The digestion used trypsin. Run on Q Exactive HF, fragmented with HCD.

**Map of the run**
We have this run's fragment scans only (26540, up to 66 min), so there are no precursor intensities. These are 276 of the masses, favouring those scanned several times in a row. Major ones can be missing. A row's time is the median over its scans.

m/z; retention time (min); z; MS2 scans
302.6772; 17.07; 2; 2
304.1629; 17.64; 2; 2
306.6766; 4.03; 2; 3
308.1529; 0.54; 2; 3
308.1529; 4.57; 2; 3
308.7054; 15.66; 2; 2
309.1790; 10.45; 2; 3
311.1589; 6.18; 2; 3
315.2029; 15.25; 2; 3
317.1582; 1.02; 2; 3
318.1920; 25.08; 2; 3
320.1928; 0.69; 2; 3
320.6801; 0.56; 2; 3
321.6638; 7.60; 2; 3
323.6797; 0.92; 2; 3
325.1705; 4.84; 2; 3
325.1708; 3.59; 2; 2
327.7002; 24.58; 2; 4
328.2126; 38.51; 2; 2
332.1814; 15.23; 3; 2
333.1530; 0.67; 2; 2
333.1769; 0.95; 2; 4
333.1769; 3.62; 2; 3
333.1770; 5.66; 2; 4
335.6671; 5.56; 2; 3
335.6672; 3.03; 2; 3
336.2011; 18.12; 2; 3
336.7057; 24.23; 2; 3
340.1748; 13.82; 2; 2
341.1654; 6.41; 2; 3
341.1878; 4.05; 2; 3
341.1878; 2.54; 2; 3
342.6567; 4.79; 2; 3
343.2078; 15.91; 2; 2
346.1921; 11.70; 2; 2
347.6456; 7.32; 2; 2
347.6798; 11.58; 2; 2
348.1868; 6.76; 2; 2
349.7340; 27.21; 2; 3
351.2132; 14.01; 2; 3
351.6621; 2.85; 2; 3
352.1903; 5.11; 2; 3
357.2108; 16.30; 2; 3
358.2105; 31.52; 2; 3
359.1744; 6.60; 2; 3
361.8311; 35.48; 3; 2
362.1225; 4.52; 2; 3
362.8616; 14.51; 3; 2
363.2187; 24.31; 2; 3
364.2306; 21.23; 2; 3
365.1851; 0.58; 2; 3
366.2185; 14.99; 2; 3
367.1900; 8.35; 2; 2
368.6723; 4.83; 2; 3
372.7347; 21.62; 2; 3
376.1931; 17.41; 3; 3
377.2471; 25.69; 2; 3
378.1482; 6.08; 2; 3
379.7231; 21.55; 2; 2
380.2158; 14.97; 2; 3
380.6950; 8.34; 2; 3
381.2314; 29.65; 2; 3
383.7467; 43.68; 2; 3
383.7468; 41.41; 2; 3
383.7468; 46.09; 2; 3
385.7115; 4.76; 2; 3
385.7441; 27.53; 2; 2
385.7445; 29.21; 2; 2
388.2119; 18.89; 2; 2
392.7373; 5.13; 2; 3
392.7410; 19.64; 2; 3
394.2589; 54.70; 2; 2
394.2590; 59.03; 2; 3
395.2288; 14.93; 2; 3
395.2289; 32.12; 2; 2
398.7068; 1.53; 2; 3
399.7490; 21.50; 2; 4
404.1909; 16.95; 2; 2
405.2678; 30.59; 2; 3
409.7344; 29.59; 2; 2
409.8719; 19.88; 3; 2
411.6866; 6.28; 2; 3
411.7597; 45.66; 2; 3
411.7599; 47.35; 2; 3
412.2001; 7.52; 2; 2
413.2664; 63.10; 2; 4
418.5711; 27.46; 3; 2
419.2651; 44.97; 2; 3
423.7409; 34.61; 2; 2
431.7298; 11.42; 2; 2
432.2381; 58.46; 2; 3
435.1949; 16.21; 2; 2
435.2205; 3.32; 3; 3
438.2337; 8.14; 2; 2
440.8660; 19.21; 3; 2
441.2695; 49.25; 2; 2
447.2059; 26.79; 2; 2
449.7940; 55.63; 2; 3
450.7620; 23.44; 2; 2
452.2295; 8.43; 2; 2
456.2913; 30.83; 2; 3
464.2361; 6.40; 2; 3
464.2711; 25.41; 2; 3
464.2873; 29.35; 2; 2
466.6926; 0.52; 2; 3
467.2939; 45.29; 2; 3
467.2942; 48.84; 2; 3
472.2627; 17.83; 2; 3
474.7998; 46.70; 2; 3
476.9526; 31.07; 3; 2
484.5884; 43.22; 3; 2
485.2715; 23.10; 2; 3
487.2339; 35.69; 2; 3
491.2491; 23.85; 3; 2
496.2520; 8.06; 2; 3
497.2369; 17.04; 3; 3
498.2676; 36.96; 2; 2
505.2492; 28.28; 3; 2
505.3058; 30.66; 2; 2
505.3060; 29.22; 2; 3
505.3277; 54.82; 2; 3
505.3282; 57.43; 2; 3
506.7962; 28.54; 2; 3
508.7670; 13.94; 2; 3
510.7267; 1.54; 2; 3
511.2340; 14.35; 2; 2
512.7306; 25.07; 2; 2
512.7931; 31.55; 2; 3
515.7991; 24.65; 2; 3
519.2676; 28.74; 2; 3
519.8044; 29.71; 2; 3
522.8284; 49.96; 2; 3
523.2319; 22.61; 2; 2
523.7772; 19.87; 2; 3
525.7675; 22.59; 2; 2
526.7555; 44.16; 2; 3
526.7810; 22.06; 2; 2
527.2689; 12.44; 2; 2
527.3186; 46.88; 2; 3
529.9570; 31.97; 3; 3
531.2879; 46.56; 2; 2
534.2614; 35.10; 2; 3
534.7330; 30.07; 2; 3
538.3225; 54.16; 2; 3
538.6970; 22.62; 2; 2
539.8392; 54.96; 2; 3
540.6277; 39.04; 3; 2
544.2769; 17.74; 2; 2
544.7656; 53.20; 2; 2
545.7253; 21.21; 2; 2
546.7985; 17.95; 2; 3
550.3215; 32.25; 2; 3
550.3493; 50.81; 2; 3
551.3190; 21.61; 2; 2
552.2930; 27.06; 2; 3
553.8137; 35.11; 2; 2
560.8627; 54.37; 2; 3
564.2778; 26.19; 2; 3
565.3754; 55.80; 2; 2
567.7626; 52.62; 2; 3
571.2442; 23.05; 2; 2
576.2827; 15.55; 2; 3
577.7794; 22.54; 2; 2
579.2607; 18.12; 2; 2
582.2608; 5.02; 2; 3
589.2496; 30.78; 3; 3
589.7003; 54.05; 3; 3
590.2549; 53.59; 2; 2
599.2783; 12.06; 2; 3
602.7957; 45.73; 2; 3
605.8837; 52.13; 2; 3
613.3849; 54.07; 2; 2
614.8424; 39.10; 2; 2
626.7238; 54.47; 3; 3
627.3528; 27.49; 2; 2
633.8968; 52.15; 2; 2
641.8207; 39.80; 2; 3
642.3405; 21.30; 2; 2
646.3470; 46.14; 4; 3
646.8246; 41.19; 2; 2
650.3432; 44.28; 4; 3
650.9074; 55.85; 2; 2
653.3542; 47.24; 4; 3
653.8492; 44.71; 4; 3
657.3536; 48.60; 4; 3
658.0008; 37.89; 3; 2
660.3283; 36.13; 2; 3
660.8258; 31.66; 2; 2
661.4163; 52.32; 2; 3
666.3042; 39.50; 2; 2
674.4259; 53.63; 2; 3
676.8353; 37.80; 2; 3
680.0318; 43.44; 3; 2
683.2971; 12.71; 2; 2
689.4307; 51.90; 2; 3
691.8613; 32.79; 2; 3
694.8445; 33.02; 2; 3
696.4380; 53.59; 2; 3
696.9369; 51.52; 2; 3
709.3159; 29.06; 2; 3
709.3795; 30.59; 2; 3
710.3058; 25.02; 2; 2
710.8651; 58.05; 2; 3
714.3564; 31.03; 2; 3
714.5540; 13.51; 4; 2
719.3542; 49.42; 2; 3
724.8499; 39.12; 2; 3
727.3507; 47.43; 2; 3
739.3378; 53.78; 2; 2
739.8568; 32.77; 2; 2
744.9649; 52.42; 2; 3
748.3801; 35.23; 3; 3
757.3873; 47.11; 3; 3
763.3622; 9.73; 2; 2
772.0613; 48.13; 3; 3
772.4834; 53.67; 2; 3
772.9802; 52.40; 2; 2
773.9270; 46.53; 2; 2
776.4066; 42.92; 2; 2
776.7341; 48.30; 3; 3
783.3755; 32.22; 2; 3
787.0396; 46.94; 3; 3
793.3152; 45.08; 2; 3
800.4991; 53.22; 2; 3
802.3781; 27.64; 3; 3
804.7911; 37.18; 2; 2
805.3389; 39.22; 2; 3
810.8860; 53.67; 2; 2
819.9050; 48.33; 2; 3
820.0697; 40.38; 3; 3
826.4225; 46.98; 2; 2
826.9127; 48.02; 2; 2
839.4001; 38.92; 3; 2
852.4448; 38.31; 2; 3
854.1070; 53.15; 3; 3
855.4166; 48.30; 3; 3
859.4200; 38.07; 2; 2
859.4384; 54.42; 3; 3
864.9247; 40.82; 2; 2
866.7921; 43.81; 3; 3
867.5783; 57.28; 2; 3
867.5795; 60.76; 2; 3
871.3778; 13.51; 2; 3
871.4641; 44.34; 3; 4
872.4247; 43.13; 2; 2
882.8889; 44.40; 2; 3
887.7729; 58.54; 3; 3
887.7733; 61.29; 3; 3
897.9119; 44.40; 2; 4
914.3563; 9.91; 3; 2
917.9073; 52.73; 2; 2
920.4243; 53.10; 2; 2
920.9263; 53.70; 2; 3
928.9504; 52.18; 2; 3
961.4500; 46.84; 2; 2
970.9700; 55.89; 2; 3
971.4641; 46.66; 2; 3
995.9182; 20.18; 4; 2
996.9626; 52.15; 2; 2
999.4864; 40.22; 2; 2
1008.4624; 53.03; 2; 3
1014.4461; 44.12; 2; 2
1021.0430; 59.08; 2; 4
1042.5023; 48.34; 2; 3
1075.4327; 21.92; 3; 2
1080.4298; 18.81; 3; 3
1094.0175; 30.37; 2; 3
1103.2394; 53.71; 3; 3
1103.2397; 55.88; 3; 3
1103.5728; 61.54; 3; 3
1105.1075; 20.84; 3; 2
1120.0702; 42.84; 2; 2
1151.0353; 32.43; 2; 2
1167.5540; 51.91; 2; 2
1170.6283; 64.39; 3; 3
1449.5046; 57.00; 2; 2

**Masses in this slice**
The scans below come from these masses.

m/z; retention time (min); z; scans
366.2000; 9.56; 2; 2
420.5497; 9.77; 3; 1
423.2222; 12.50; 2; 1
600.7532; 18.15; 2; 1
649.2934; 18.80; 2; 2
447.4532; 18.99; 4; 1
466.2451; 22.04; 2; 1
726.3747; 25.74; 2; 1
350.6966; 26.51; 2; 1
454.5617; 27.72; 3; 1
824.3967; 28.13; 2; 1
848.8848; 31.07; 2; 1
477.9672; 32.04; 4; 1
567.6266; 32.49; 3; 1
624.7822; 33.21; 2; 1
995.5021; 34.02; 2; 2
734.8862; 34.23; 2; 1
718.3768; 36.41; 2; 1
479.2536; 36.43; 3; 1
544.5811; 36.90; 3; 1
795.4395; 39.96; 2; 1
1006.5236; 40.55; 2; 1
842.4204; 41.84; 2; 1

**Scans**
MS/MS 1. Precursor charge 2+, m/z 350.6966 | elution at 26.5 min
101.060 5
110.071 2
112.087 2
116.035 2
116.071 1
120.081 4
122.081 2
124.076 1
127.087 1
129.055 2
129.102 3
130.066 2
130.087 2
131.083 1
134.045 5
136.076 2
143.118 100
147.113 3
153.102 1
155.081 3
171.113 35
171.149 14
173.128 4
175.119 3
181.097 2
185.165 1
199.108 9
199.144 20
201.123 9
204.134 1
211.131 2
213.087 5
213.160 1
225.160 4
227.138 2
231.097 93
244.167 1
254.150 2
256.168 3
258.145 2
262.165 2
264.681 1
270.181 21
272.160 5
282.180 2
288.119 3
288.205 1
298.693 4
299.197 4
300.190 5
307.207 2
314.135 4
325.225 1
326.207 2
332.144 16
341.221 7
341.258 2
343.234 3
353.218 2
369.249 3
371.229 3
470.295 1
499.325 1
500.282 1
Fragment matches: 134.05 is y1, 231.10 is y2, 332.14 is y3, 171.11 is b2, 270.18 is b3, 369.25 is b4, 470.30 is b5, 116.04 is y1-18, 213.09 is y2-18, 314.14 is y3-18, 153.10 is b2-18, 143.12 is a2, 171.15 is int. VV-28, 173.13 is int. VT-28, 181.10 is int. TP-18, 185.17 is int. IV-28, 199.11 is int. TP, 199.14 is int. VV, 201.12 is int. VT, 213.16 is int. IV, 282.18 is int. VVT-18, 300.19 is int. VVT
Peptide: GIVVTPD - 95%

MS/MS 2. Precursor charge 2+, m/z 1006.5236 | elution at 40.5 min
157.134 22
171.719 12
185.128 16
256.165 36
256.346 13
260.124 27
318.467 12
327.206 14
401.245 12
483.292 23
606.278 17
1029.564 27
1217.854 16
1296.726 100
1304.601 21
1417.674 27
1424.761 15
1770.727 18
Fragment matches: 1029.56 is y9, 1296.73 is y12, 1424.76 is y13, 260.12 is b3
Peptide: STAVDNQPAVTINVLQGER - 60%

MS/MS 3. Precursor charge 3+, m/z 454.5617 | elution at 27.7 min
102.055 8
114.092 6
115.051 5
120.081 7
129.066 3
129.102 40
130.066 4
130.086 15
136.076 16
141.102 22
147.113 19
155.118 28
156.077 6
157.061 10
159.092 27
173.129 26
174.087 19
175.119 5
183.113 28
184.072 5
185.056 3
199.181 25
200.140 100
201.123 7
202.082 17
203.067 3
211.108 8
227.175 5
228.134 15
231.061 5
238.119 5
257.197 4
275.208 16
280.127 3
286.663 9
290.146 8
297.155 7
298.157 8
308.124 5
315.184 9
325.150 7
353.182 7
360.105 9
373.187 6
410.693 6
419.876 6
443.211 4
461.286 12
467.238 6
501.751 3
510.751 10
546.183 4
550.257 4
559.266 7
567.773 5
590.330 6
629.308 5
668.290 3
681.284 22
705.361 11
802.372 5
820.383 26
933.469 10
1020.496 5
Fragment matches: 147.11 is y1, 275.21 is y2, 461.29 is y3, 590.33 is y4, 705.36 is y5, 353.18 is y5^2, 820.38 is y6, 410.69 is y6^2, 933.47 is y7, 467.24 is y7^2, 1020.50 is y8, 510.75 is y8^2, 567.77 is y9^2, 228.13 is b2, 129.10 is y1-18, 130.09 is y1-17, 257.20 is y2-18, 286.66 is y4-18^2, 802.37 is y6-18, 501.75 is y8-18^2, 559.27 is y9-17^2, 211.11 is b2-17, 325.15 is b3-17, 200.14 is a2, 173.13 is int. SL-28, 174.09 is int. NS-28, 183.11 is int. SL-18, 184.07 is int. NS-18, 201.12 is int. SL, 202.08 is int. NS, 203.07 is int. DD-28, 231.06 is int. DD, 315.18 is int. WK, 360.11 is int. DDE, 546.18 is int. DDEW, 102.06 is imm E, 159.09 is imm W
Peptide: NINSLDDEWKK - 99%

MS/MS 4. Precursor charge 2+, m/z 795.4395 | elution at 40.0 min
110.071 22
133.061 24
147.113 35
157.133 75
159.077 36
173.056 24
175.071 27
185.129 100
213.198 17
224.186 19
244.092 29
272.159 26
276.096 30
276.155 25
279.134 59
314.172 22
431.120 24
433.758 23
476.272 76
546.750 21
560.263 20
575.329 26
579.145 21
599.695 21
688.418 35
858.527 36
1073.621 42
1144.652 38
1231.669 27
Fragment matches: 147.11 is y1, 276.16 is y2, 476.27 is y4, 575.33 is y5, 688.42 is y6, 858.53 is y8, 1073.62 is y10, 1144.65 is y11, 1231.67 is y12, 185.13 is b2, 272.16 is b3, 157.13 is a2, 159.08 is int. AS, 175.07 is int. SS
Peptide: IASSSANTGLIVSLEK - 99%

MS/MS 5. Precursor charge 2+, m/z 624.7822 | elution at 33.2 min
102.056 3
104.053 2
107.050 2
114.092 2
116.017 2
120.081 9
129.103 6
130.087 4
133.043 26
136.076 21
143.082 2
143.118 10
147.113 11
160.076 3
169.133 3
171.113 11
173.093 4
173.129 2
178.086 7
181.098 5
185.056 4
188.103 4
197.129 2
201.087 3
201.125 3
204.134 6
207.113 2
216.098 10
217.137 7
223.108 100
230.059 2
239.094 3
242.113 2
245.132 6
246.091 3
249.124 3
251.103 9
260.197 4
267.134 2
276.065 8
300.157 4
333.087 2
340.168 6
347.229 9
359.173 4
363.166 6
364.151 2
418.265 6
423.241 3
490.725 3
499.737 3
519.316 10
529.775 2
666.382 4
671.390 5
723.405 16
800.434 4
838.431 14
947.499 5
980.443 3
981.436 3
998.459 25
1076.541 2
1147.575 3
Fragment matches: 147.11 is y1, 260.20 is y2, 347.23 is y3, 418.27 is y4, 519.32 is y5, 666.38 is y6, 723.41 is y7, 838.43 is y8, 998.46 is y9, 499.74 is y9^2, 251.10 is b2, 129.10 is y1-18, 130.09 is y1-17, 980.44 is y9-18, 981.44 is y9-17, 490.73 is y9-18^2, 223.11 is a2, 173.09 is int. TA, 173.13 is int. SL-28, 201.13 is int. SL, 249.12 is int. FT, 276.07 is int. C[+57.0215]D, 333.09 is int. C[+57.0215]DG, 120.08 is imm F, 133.04 is imm C(cam), 136.08 is imm Y
Peptide: SYC[+57.0215]DGFTASLK - 99%

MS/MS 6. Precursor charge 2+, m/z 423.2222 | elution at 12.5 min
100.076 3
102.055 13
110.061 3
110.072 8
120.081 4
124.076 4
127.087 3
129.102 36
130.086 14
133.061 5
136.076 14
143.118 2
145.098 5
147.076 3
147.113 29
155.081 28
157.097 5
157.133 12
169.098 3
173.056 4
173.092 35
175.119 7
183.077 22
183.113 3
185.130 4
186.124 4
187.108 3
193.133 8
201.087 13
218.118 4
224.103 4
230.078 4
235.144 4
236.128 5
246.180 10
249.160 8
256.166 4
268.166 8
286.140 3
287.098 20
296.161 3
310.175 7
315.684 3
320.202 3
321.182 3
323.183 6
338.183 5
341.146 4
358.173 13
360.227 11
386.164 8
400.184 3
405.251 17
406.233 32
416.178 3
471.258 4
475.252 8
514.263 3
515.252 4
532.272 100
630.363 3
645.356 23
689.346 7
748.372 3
Fragment matches: 147.11 is y1, 246.18 is y2, 360.23 is y3, 475.25 is y4, 532.27 is y5, 645.36 is y6, 323.18 is y6^2, 201.09 is b2, 129.10 is y1-18, 130.09 is y1-17, 514.26 is y5-18, 515.25 is y5-17, 183.08 is b2-18, 296.16 is b3-18, 102.06 is a1, 173.09 is a2, 157.13 is int. AI-28, 173.06 is int. GD, 185.13 is int. AI, 230.08 is int. DN, 286.14 is int. IGD, 287.10 is int. GDN, 386.16 is int. GDNV, 400.18 is int. IGDN
Peptide: EAIGDNVK - 99%

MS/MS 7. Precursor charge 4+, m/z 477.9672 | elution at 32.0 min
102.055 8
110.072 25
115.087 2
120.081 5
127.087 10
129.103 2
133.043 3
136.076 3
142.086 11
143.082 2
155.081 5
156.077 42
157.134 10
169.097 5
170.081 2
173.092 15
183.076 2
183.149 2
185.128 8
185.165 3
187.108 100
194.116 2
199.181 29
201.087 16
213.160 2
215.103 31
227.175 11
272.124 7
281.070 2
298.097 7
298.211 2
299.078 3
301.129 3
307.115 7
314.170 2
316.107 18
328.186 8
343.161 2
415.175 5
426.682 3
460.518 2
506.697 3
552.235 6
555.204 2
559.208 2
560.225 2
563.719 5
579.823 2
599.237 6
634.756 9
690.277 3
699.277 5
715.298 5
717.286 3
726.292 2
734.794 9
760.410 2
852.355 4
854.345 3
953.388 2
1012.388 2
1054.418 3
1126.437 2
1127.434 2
Fragment matches: 156.08 is y1, 316.11 is y2, 415.18 is y3, 552.24 is y4, 715.30 is y5, 852.36 is y6, 426.68 is y6^2, 1012.39 is y7, 506.70 is y7^2, 1126.44 is y8, 563.72 is y8^2, 599.24 is y9^2, 634.76 is y10^2, 699.28 is y11^2, 734.79 is y12^2, 215.10 is b2, 328.19 is b3, 298.10 is y2-18, 555.20 is y8-17^2, 690.28 is y11-18^2, 187.11 is a2, 115.09 is int. AA-28, 143.08 is int. AA, 157.13 is int. LA-28, 173.09 is int. AE-28, 183.08 is int. AE-18, 185.13 is int. LA, 185.17 is int. VL-28, 199.18 is int. LL-28, 201.09 is int. AE, 213.16 is int. VL, 227.18 is int. LL, 272.12 is int. AEA, 298.21 is int. LLA, 301.13 is int. HY, 314.17 is int. LAE, 343.16 is int. AEAA, 560.23 is int. YHVC[+57.0215], 102.06 is imm E, 110.07 is imm H, 133.04 is imm C(cam), 136.08 is imm Y, 1127.43 is y8 isotope
Peptide: DVLLAEAANC[+57.0215]HYHVC[+57.0215]H - 99%

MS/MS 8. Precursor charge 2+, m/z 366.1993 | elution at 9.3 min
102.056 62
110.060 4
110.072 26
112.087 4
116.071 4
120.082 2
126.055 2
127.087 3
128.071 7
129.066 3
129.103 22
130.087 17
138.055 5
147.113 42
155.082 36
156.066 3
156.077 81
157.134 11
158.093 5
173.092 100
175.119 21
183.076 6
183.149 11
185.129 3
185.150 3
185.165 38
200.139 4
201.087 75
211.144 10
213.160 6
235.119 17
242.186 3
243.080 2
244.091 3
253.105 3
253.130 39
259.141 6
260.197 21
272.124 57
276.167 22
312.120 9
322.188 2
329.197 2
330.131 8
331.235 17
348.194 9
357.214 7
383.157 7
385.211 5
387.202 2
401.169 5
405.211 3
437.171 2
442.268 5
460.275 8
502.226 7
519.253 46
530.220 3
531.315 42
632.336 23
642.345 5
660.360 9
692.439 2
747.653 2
Fragment matches: 147.11 is y1, 260.20 is y2, 331.24 is y3, 460.28 is y4, 531.32 is y5, 660.36 is y6, 201.09 is b2, 272.12 is b3, 401.17 is b4, 129.10 is y1-18, 130.09 is y1-17, 242.19 is y2-18, 442.27 is y4-18, 642.35 is y6-18, 183.08 is b2-18, 383.16 is b4-18, 173.09 is a2, 157.13 is int. AI-28, 185.13 is int. AI, 312.12 is int. EAE-18, 330.13 is int. EAE, 385.21 is int. AEAI, 102.06 is imm E
Peptide: AEAEAIK - 99%

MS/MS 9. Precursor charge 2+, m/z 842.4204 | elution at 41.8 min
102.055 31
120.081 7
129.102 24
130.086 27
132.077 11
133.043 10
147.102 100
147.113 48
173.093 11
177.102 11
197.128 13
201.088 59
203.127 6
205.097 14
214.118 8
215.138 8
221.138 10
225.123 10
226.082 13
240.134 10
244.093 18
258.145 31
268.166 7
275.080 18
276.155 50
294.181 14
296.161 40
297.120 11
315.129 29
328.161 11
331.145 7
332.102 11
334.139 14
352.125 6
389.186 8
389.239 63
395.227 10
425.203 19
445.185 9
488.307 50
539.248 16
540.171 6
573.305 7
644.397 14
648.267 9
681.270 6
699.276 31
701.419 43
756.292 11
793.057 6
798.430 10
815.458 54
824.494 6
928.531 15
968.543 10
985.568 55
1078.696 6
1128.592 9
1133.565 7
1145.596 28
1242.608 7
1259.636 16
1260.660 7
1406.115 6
Fragment matches: 147.11 is y1, 276.16 is y2, 389.24 is y3, 488.31 is y4, 644.40 is y6, 701.42 is y7, 815.46 is y8, 985.57 is y10, 1145.60 is y11, 573.31 is y11^2, 1259.64 is y12, 225.12 is b2, 296.16 is b3, 425.20 is b4, 539.25 is b5, 699.28 is b6, 756.29 is b7, 129.10 is y1-18, 130.09 is y1-17, 258.15 is y2-18, 798.43 is y8-17, 968.54 is y10-17, 1242.61 is y12-17, 681.27 is b6-18, 197.13 is a2, 268.17 is a3, 173.09 is int. AE-28, 201.09 is int. AE, 214.12 is int. GGV, 226.08 is int. EN-18, 244.09 is int. EN, 275.08 is int. NC[+57.0215], 297.12 is int. AEN-18, 315.13 is int. AEN, 328.16 is int. NGGV, 331.15 is int. C[+57.0215]GL, 332.10 is int. NC[+57.0215]G, 445.19 is int. NC[+57.0215]GL, 102.06 is imm E, 133.04 is imm C(cam)
Peptide: [-17.0265]-QIAENC[+57.0215]GLNGGVVLEK - 99%

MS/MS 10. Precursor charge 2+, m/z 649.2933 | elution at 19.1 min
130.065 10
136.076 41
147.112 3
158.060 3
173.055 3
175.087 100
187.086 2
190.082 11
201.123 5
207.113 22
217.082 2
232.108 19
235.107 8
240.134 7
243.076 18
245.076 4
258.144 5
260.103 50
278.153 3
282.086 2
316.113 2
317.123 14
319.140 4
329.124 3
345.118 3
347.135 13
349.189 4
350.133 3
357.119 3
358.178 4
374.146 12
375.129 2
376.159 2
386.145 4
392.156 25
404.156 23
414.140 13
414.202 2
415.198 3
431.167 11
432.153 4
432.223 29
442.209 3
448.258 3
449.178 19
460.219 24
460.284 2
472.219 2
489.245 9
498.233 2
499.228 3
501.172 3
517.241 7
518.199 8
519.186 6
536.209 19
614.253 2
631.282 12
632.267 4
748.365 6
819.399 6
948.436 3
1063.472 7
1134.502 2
Fragment matches: 147.11 is y1, 278.15 is y2, 349.19 is y3, 448.26 is y4, 748.37 is y7, 819.40 is y8, 948.44 is y9, 1063.47 is y10, 1134.50 is y11, 235.11 is b2, 350.13 is b3, 207.11 is a2, 136.08 is imm Y
Peptide: YADEAGNEVAMK - 90%

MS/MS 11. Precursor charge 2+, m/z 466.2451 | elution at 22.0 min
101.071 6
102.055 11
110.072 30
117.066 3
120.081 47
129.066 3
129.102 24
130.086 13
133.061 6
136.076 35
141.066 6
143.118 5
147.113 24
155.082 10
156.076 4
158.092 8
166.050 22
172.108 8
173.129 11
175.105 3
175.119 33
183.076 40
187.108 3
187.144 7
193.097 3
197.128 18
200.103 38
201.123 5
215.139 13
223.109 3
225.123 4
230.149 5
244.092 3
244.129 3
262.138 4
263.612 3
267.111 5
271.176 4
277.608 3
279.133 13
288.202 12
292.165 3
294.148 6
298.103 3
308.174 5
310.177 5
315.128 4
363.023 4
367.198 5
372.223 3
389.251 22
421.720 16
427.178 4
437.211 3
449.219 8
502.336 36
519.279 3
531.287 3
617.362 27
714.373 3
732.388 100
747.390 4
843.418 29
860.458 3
Fragment matches: 175.12 is y1, 288.20 is y2, 389.25 is y3, 502.34 is y4, 617.36 is y5, 732.39 is y6, 200.10 is b2, 315.13 is b3, 158.09 is y1-17, 271.18 is y2-17, 372.22 is y3-17, 714.37 is y6-18, 843.42 is y7-17, 421.72 is y7-18^2, 183.08 is b2-17, 298.10 is b3-17, 172.11 is a2, 187.14 is int. LT-28, 197.13 is int. LT-18, 215.14 is int. LT, 244.09 is int. QD, 101.07 is imm Q
Peptide: AQDDLTLR - 99%

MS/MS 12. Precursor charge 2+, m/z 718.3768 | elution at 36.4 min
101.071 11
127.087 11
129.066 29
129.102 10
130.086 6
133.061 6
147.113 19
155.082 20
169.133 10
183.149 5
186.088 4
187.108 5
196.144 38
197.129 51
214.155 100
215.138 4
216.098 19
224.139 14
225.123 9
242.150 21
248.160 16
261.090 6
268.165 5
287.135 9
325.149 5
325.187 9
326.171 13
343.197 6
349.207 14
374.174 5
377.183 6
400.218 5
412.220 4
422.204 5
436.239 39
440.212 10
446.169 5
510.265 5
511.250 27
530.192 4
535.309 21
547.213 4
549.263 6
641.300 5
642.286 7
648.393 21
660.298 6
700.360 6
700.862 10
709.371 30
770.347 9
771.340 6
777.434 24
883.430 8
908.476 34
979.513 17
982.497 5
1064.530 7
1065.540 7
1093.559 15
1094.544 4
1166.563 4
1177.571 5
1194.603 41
Fragment matches: 147.11 is y1, 248.16 is y2, 349.21 is y3, 436.24 is y4, 535.31 is y5, 648.39 is y6, 777.43 is y7, 908.48 is y8, 979.51 is y9, 1093.56 is y10, 1194.60 is y11, 242.15 is b2, 343.20 is b3, 129.10 is y1-18, 130.09 is y1-17, 1177.57 is y11-17, 224.14 is b2-18, 225.12 is b2-17, 325.19 is b3-18, 326.17 is b3-17, 440.21 is b4-17, 510.27 is b5-18, 511.25 is b5-17, 642.29 is b6-17, 770.35 is b7-18, 771.34 is b7-17, 883.43 is b8-18, 982.50 is b9-18, 101.07 is a1, 214.16 is a2, 709.37 is precursor-18^2, 186.09 is int. NA, 187.11 is int. VS, 197.13 is int. IT-18, 215.14 is int. IT, 216.10 is int. TN, 261.09 is int. ME, 287.14 is int. TNA, 374.17 is int. MEI, 400.22 is int. ITNA, 446.17 is int. NAME
Peptide: QITNAMEIVSTTK - 99%

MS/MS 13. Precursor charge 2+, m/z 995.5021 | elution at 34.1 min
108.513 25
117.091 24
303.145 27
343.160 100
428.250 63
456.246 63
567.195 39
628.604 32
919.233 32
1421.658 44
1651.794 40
Fragment matches: 1421.66 is y14, 343.16 is b4, 456.25 is b5, 428.25 is a5
Peptide: AGVDIITVDSAHGHSQGVIN - 60%

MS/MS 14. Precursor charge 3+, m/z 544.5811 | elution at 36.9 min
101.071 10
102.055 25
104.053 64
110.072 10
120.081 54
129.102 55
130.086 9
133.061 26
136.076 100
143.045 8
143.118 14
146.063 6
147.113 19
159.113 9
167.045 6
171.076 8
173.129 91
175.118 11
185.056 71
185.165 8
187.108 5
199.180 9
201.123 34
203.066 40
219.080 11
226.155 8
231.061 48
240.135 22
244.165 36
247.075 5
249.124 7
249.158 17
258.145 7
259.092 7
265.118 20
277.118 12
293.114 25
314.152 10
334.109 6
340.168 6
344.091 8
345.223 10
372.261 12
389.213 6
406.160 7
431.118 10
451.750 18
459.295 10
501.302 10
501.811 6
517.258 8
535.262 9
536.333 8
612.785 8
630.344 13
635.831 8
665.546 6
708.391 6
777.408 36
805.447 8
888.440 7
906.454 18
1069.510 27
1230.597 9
Fragment matches: 147.11 is y1, 244.17 is y2, 372.26 is y3, 501.30 is y4, 630.34 is y5, 777.41 is y6, 389.21 is y6^2, 906.45 is y7, 1069.51 is y8, 535.26 is y8^2, 231.06 is b2, 129.10 is y1-18, 130.09 is y1-17, 226.16 is y2-18, 888.44 is y7-18, 344.09 is b3-18, 431.12 is b4-18, 203.07 is a2, 334.11 is a3, 173.13 is int. SI-28, 201.12 is int. SI, 219.08 is int. MS, 240.14 is int. EK-18, 247.08 is int. DM, 249.12 is int. EF-28, 258.15 is int. EK, 259.09 is int. EE, 265.12 is int. YE-28, 277.12 is int. EF, 293.11 is int. YE, 406.16 is int. EFE, 102.06 is imm E, 104.05 is imm M, 120.08 is imm F, 136.08 is imm Y
Peptide: DDMSIYEFEEKPK via the M+1 peak - 99%

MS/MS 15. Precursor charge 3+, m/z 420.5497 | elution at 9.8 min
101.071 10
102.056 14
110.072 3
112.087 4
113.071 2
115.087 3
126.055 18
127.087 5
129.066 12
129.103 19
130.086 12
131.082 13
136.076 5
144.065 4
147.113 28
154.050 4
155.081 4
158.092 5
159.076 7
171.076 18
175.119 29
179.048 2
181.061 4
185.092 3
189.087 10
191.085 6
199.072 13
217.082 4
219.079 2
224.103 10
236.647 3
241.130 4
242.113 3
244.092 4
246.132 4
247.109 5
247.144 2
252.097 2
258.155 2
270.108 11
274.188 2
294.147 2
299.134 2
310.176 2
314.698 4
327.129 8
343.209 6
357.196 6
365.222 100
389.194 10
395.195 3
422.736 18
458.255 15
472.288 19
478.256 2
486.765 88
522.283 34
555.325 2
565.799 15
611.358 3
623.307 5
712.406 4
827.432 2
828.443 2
Fragment matches: 175.12 is y1, 274.19 is y2, 472.29 is y4, 236.65 is y4^2, 314.70 is y5^2, 365.22 is y6^2, 422.74 is y7^2, 458.26 is y8^2, 486.77 is y9^2, 522.28 is y10^2, 565.80 is y11^2, 217.08 is b2, 158.09 is y1-17, 611.36 is y5-17, 712.41 is y6-17, 827.43 is y7-17, 478.26 is y9-17^2, 199.07 is b2-18, 270.11 is b3-18, 327.13 is b4-18, 102.06 is a1, 189.09 is a2, 101.07 is int. AG-28, 129.07 is int. AG, 131.08 is int. SA-28, 159.08 is int. SA, 244.09 is int. GAD, 258.16 is int. TR, 112.09 is imm R-17
Peptide: ESAGADTRPTVR - 99%

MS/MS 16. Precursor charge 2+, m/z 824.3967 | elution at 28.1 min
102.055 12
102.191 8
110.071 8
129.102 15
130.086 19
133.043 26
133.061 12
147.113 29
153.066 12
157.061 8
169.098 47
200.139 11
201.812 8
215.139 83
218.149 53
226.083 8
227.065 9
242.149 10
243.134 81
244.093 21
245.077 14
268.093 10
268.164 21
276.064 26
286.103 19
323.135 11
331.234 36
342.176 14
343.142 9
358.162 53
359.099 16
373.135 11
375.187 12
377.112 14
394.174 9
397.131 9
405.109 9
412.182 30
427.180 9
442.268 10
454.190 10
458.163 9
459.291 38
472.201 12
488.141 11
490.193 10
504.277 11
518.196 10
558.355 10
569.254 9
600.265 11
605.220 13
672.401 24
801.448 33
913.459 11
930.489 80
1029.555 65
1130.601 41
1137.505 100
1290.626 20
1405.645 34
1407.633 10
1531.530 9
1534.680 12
Fragment matches: 147.11 is y1, 218.15 is y2, 331.23 is y3, 459.29 is y4, 558.36 is y5, 672.40 is y6, 801.45 is y7, 930.49 is y8, 1029.56 is y9, 1130.60 is y10, 1290.63 is y11, 1405.65 is y12, 1534.68 is y13, 243.13 is b2, 358.16 is b3, 518.20 is b4, 129.10 is y1-18, 130.09 is y1-17, 200.14 is y2-18, 442.27 is y4-17, 913.46 is y8-17, 215.14 is a2, 490.19 is a4, 226.08 is int. EN-18, 227.07 is int. ED-18, 242.15 is int. QI, 244.09 is int. EN, 245.08 is int. ED, 276.06 is int. DC[+57.0215], 342.18 is int. NVQ, 359.10 is int. DC[+57.0215]T-18, 373.14 is int. EEN, 377.11 is int. DC[+57.0215]T, 405.11 is int. EDC[+57.0215], 472.20 is int. VEEN, 102.06 is imm E, 133.04 is imm C(cam)
Peptide: IEDC[+57.0215]TVEENVQIAK - 99%

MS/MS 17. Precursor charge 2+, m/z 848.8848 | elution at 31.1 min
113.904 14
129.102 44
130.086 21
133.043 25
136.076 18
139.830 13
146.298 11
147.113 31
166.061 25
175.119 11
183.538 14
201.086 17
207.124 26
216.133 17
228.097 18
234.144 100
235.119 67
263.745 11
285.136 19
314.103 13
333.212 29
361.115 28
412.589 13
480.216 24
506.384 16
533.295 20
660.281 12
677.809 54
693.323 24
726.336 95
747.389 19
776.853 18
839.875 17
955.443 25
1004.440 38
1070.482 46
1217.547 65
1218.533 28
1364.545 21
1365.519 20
Fragment matches: 147.11 is y1, 234.14 is y2, 333.21 is y3, 533.30 is y5, 693.32 is y6, 955.44 is y8, 1070.48 is y9, 1217.55 is y10, 677.81 is y11^2, 726.34 is y12^2, 776.85 is y13^2, 480.22 is b5, 1004.44 is b9, 1364.55 is b12, 129.10 is y1-18, 130.09 is y1-17, 216.13 is y2-18, 228.10 is b3-18, 839.88 is precursor-18^2, 201.09 is int. AE, 207.12 is int. PH-28, 235.12 is int. PH, 285.14 is int. HF, 361.12 is int. C[+57.0215]AE, 660.28 is int. PHFDY, 133.04 is imm C(cam), 136.08 is imm Y
Peptide: GSTPHFDYVC[+57.0215]AEVSK - 99%

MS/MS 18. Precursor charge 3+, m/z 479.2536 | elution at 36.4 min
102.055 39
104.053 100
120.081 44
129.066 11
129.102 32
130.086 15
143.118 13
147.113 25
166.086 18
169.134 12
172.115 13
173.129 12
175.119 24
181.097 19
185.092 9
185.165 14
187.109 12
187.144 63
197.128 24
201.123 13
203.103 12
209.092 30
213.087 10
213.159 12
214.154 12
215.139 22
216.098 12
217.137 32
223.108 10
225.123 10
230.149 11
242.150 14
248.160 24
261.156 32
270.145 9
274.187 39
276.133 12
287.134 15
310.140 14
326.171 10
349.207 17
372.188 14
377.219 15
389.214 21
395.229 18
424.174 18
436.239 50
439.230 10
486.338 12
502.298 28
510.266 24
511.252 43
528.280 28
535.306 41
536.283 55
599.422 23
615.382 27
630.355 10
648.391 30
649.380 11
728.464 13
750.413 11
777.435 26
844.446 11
The same neutral mass as scan 12, at another charge and at about the same time. The peaks in common include scan 12's b2, y1, y2, y3, y4, y5, y6 and y7.
Fragment matches: 147.11 is y1, 248.16 is y2, 349.21 is y3, 436.24 is y4, 535.31 is y5, 648.39 is y6, 777.44 is y7, 242.15 is b2, 528.28 is b5, 129.10 is y1-18, 130.09 is y1-17, 230.15 is y2-18, 225.12 is b2-17, 326.17 is b3-17, 439.23 is b4-18, 510.27 is b5-18, 511.25 is b5-17, 214.15 is a2, 287.13 is int. TNA, 102.06 is imm E, 104.05 is imm M
Peptide: QITNAMEIVSTTK - 99%

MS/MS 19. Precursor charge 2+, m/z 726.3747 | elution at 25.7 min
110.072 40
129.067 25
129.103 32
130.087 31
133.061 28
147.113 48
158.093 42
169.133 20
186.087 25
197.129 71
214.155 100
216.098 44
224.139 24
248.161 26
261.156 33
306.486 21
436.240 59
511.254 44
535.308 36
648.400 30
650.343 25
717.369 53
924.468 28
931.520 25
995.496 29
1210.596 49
Compared with scan 12, this peptide measures about 16.00 Da heavier. The peaks in common include scan 12's y1, y2, y4, y5 and y6. Shifted by that mass: scan 12's y8 to 924.47, y9 to 995.50, y11 to 1210.60.
Fragment matches: 147.11 is y1, 248.16 is y2, 436.24 is y4, 535.31 is y5, 648.40 is y6, 924.47 is y8, 995.50 is y9, 1210.60 is y11, 129.10 is y1-18, 130.09 is y1-17, 224.14 is b2-18, 511.25 is b5-17, 214.16 is a2, 717.37 is precursor-18^2, 158.09 is int. NA-28, 186.09 is int. NA, 216.10 is int. TN
Peptide: QITNAM[+15.9949]EIVSTTK - 99%

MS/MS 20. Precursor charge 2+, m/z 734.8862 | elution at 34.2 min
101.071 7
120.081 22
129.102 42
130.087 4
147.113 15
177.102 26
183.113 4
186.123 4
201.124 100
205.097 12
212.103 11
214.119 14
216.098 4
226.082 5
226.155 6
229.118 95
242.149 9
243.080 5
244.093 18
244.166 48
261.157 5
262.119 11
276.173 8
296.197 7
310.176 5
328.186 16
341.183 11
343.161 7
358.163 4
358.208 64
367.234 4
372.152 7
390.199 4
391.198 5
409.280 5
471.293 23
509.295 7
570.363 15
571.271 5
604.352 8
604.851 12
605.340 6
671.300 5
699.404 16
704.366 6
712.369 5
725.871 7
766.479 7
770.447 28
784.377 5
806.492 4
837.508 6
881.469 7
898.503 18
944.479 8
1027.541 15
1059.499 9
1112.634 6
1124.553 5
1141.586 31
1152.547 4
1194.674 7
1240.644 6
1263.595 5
Fragment matches: 147.11 is y1, 244.17 is y2, 358.21 is y3, 471.29 is y4, 570.36 is y5, 699.40 is y6, 770.45 is y7, 898.50 is y8, 1027.54 is y9, 1141.59 is y10, 1240.64 is y11, 229.12 is b2, 328.19 is b3, 571.27 is b5, 129.10 is y1-18, 130.09 is y1-17, 226.16 is y2-18, 341.18 is y3-17, 881.47 is y8-17, 1124.55 is y10-17, 310.18 is b3-18, 201.12 is a2, 186.12 is int. VN-28, 212.10 is int. NP, 214.12 is int. VN, 216.10 is int. NE-28, 226.08 is int. NE-18, 244.09 is int. NE, 343.16 is int. VNE, 372.15 is int. NEQ, 101.07 is imm Q
Peptide: DLVNEQAEVLNPK - 99%

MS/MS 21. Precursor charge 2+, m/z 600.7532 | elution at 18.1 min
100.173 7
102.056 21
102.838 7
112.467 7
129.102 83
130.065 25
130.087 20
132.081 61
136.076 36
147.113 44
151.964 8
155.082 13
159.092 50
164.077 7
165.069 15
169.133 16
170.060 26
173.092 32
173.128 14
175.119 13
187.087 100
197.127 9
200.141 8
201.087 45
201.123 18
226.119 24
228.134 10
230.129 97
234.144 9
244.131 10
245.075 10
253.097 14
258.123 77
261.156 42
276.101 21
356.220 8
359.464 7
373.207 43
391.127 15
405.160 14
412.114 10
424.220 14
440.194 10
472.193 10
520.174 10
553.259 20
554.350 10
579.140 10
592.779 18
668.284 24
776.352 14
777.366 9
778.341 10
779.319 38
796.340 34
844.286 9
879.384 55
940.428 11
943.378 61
Fragment matches: 147.11 is y1, 261.16 is y2, 424.22 is y3, 553.26 is y4, 668.28 is y5, 796.34 is y6, 943.38 is y7, 472.19 is y7^2, 258.12 is b2, 405.16 is b3, 129.10 is y1-18, 130.09 is y1-17, 244.13 is y2-17, 778.34 is y6-18, 779.32 is y6-17, 879.38 is y7-64, 440.19 is y7-64^2, 230.13 is a2, 245.08 is int. DE, 276.10 is int. M[+15.9949]Q, 391.13 is int. M[+15.9949]QD, 102.06 is imm E, 136.08 is imm Y, 159.09 is imm W
Peptide: AWM[+15.9949]QDEYNK - 99%

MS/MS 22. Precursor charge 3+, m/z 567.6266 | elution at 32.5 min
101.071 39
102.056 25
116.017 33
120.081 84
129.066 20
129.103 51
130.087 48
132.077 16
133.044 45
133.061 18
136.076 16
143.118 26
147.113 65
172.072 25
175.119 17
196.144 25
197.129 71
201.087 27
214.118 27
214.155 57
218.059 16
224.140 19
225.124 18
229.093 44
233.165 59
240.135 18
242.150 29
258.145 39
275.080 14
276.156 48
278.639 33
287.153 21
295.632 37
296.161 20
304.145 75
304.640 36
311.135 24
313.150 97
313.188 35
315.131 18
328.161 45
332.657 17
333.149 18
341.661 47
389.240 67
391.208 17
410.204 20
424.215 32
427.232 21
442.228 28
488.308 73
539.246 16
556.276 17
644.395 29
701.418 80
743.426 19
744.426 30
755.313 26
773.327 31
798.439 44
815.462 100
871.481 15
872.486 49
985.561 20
Against scan 9, this peptide measures about 17.03 Da heavier. Recurring here: scan 9's y1, y2, y3, y4, y6, y7, y8 and y10. Moved by the same mass: that scan's b2 to 242.15, b3 to 313.19, b4 to 442.23, b5 to 556.28, b7 to 773.33.
Fragment matches: 147.11 is y1, 276.16 is y2, 389.24 is y3, 488.31 is y4, 644.40 is y6, 701.42 is y7, 815.46 is y8, 985.56 is y10, 242.15 is b2, 313.19 is b3, 442.23 is b4, 556.28 is b5, 773.33 is b7, 129.10 is y1-18, 130.09 is y1-17, 258.15 is y2-18, 798.44 is y8-17, 224.14 is b2-18, 225.12 is b2-17, 296.16 is b3-17, 424.22 is b4-18, 539.25 is b5-17, 755.31 is b7-18, 101.07 is a1, 214.16 is a2, 172.07 is int. NG, 201.09 is int. AE, 214.12 is int. GGV, 218.06 is int. C[+57.0215]G, 229.09 is int. NGG, 275.08 is int. NC[+57.0215], 315.13 is int. AEN, 328.16 is int. NGGV, 102.06 is imm E, 133.04 is imm C(cam)
Peptide: QIAENC[+57.0215]GLNGGVVLEK - 99%

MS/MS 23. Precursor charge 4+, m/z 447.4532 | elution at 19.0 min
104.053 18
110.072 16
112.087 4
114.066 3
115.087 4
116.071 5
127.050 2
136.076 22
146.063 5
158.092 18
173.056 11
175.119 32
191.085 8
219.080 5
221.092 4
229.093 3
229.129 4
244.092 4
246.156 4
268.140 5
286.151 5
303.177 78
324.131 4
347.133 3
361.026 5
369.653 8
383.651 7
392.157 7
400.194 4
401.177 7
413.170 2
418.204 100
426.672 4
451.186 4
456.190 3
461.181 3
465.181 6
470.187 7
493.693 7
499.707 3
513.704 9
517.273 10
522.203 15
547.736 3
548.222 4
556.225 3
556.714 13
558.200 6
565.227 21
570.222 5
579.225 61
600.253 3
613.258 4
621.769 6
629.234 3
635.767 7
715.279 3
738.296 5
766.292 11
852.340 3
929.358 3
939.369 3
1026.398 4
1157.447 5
Fragment matches: 175.12 is y1, 246.16 is y2, 303.18 is y3, 418.20 is y4, 517.27 is y5, 219.08 is b2, 558.20 is b5, 629.23 is b6, 766.29 is b7, 383.65 is b7^2, 929.36 is b8, 465.18 is b8^2, 493.69 is b9^2, 522.20 is b10^2, 1157.45 is b11, 579.23 is b11^2, 635.77 is b12^2, 158.09 is y1-17, 229.13 is y2-17, 286.15 is y3-17, 400.19 is y4-18, 401.18 is y4-17, 570.22 is b11-18^2, 191.09 is a2, 738.30 is a7, 173.06 is int. DG, 221.09 is int. YG, 229.09 is int. GGN, 244.09 is int. DGA, 324.13 is int. HDA, 392.16 is int. YGGN, 104.05 is imm M, 110.07 is imm H, 112.09 is imm R-17, 136.08 is imm Y
Peptide: MSSHDAHYGGNLVDGAR - 99%

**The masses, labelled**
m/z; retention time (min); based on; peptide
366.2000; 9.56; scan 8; AEAEAIK
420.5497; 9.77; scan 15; ESAGADTRPTVR
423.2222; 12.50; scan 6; EAIGDNVK
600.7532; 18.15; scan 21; AWM[+15.9949]QDEYNK
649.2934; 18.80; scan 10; YADEAGNEVAMK
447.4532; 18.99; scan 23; MSSHDAHYGGNLVDGAR
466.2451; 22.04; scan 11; AQDDLTLR
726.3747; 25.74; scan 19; QITNAM[+15.9949]EIVSTTK
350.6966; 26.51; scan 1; GIVVTPD
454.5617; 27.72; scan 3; NINSLDDEWKK
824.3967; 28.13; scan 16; IEDC[+57.0215]TVEENVQIAK
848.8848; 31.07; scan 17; GSTPHFDYVC[+57.0215]AEVSK
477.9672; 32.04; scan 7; DVLLAEAANC[+57.0215]HYHVC[+57.0215]H
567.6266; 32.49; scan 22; QIAENC[+57.0215]GLNGGVVLEK
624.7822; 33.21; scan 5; SYC[+57.0215]DGFTASLK
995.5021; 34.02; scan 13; AGVDIITVDSAHGHSQGVIN (uncertain)
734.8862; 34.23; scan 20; DLVNEQAEVLNPK
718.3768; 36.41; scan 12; QITNAMEIVSTTK
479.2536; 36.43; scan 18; QITNAMEIVSTTK
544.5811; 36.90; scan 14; DDMSIYEFEEKPK via the M+1 peak
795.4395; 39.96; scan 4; IASSSANTGLIVSLEK
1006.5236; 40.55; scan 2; STAVDNQPAVTINVLQGER (uncertain)
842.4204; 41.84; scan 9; [-17.0265]-QIAENC[+57.0215]GLNGGVVLEK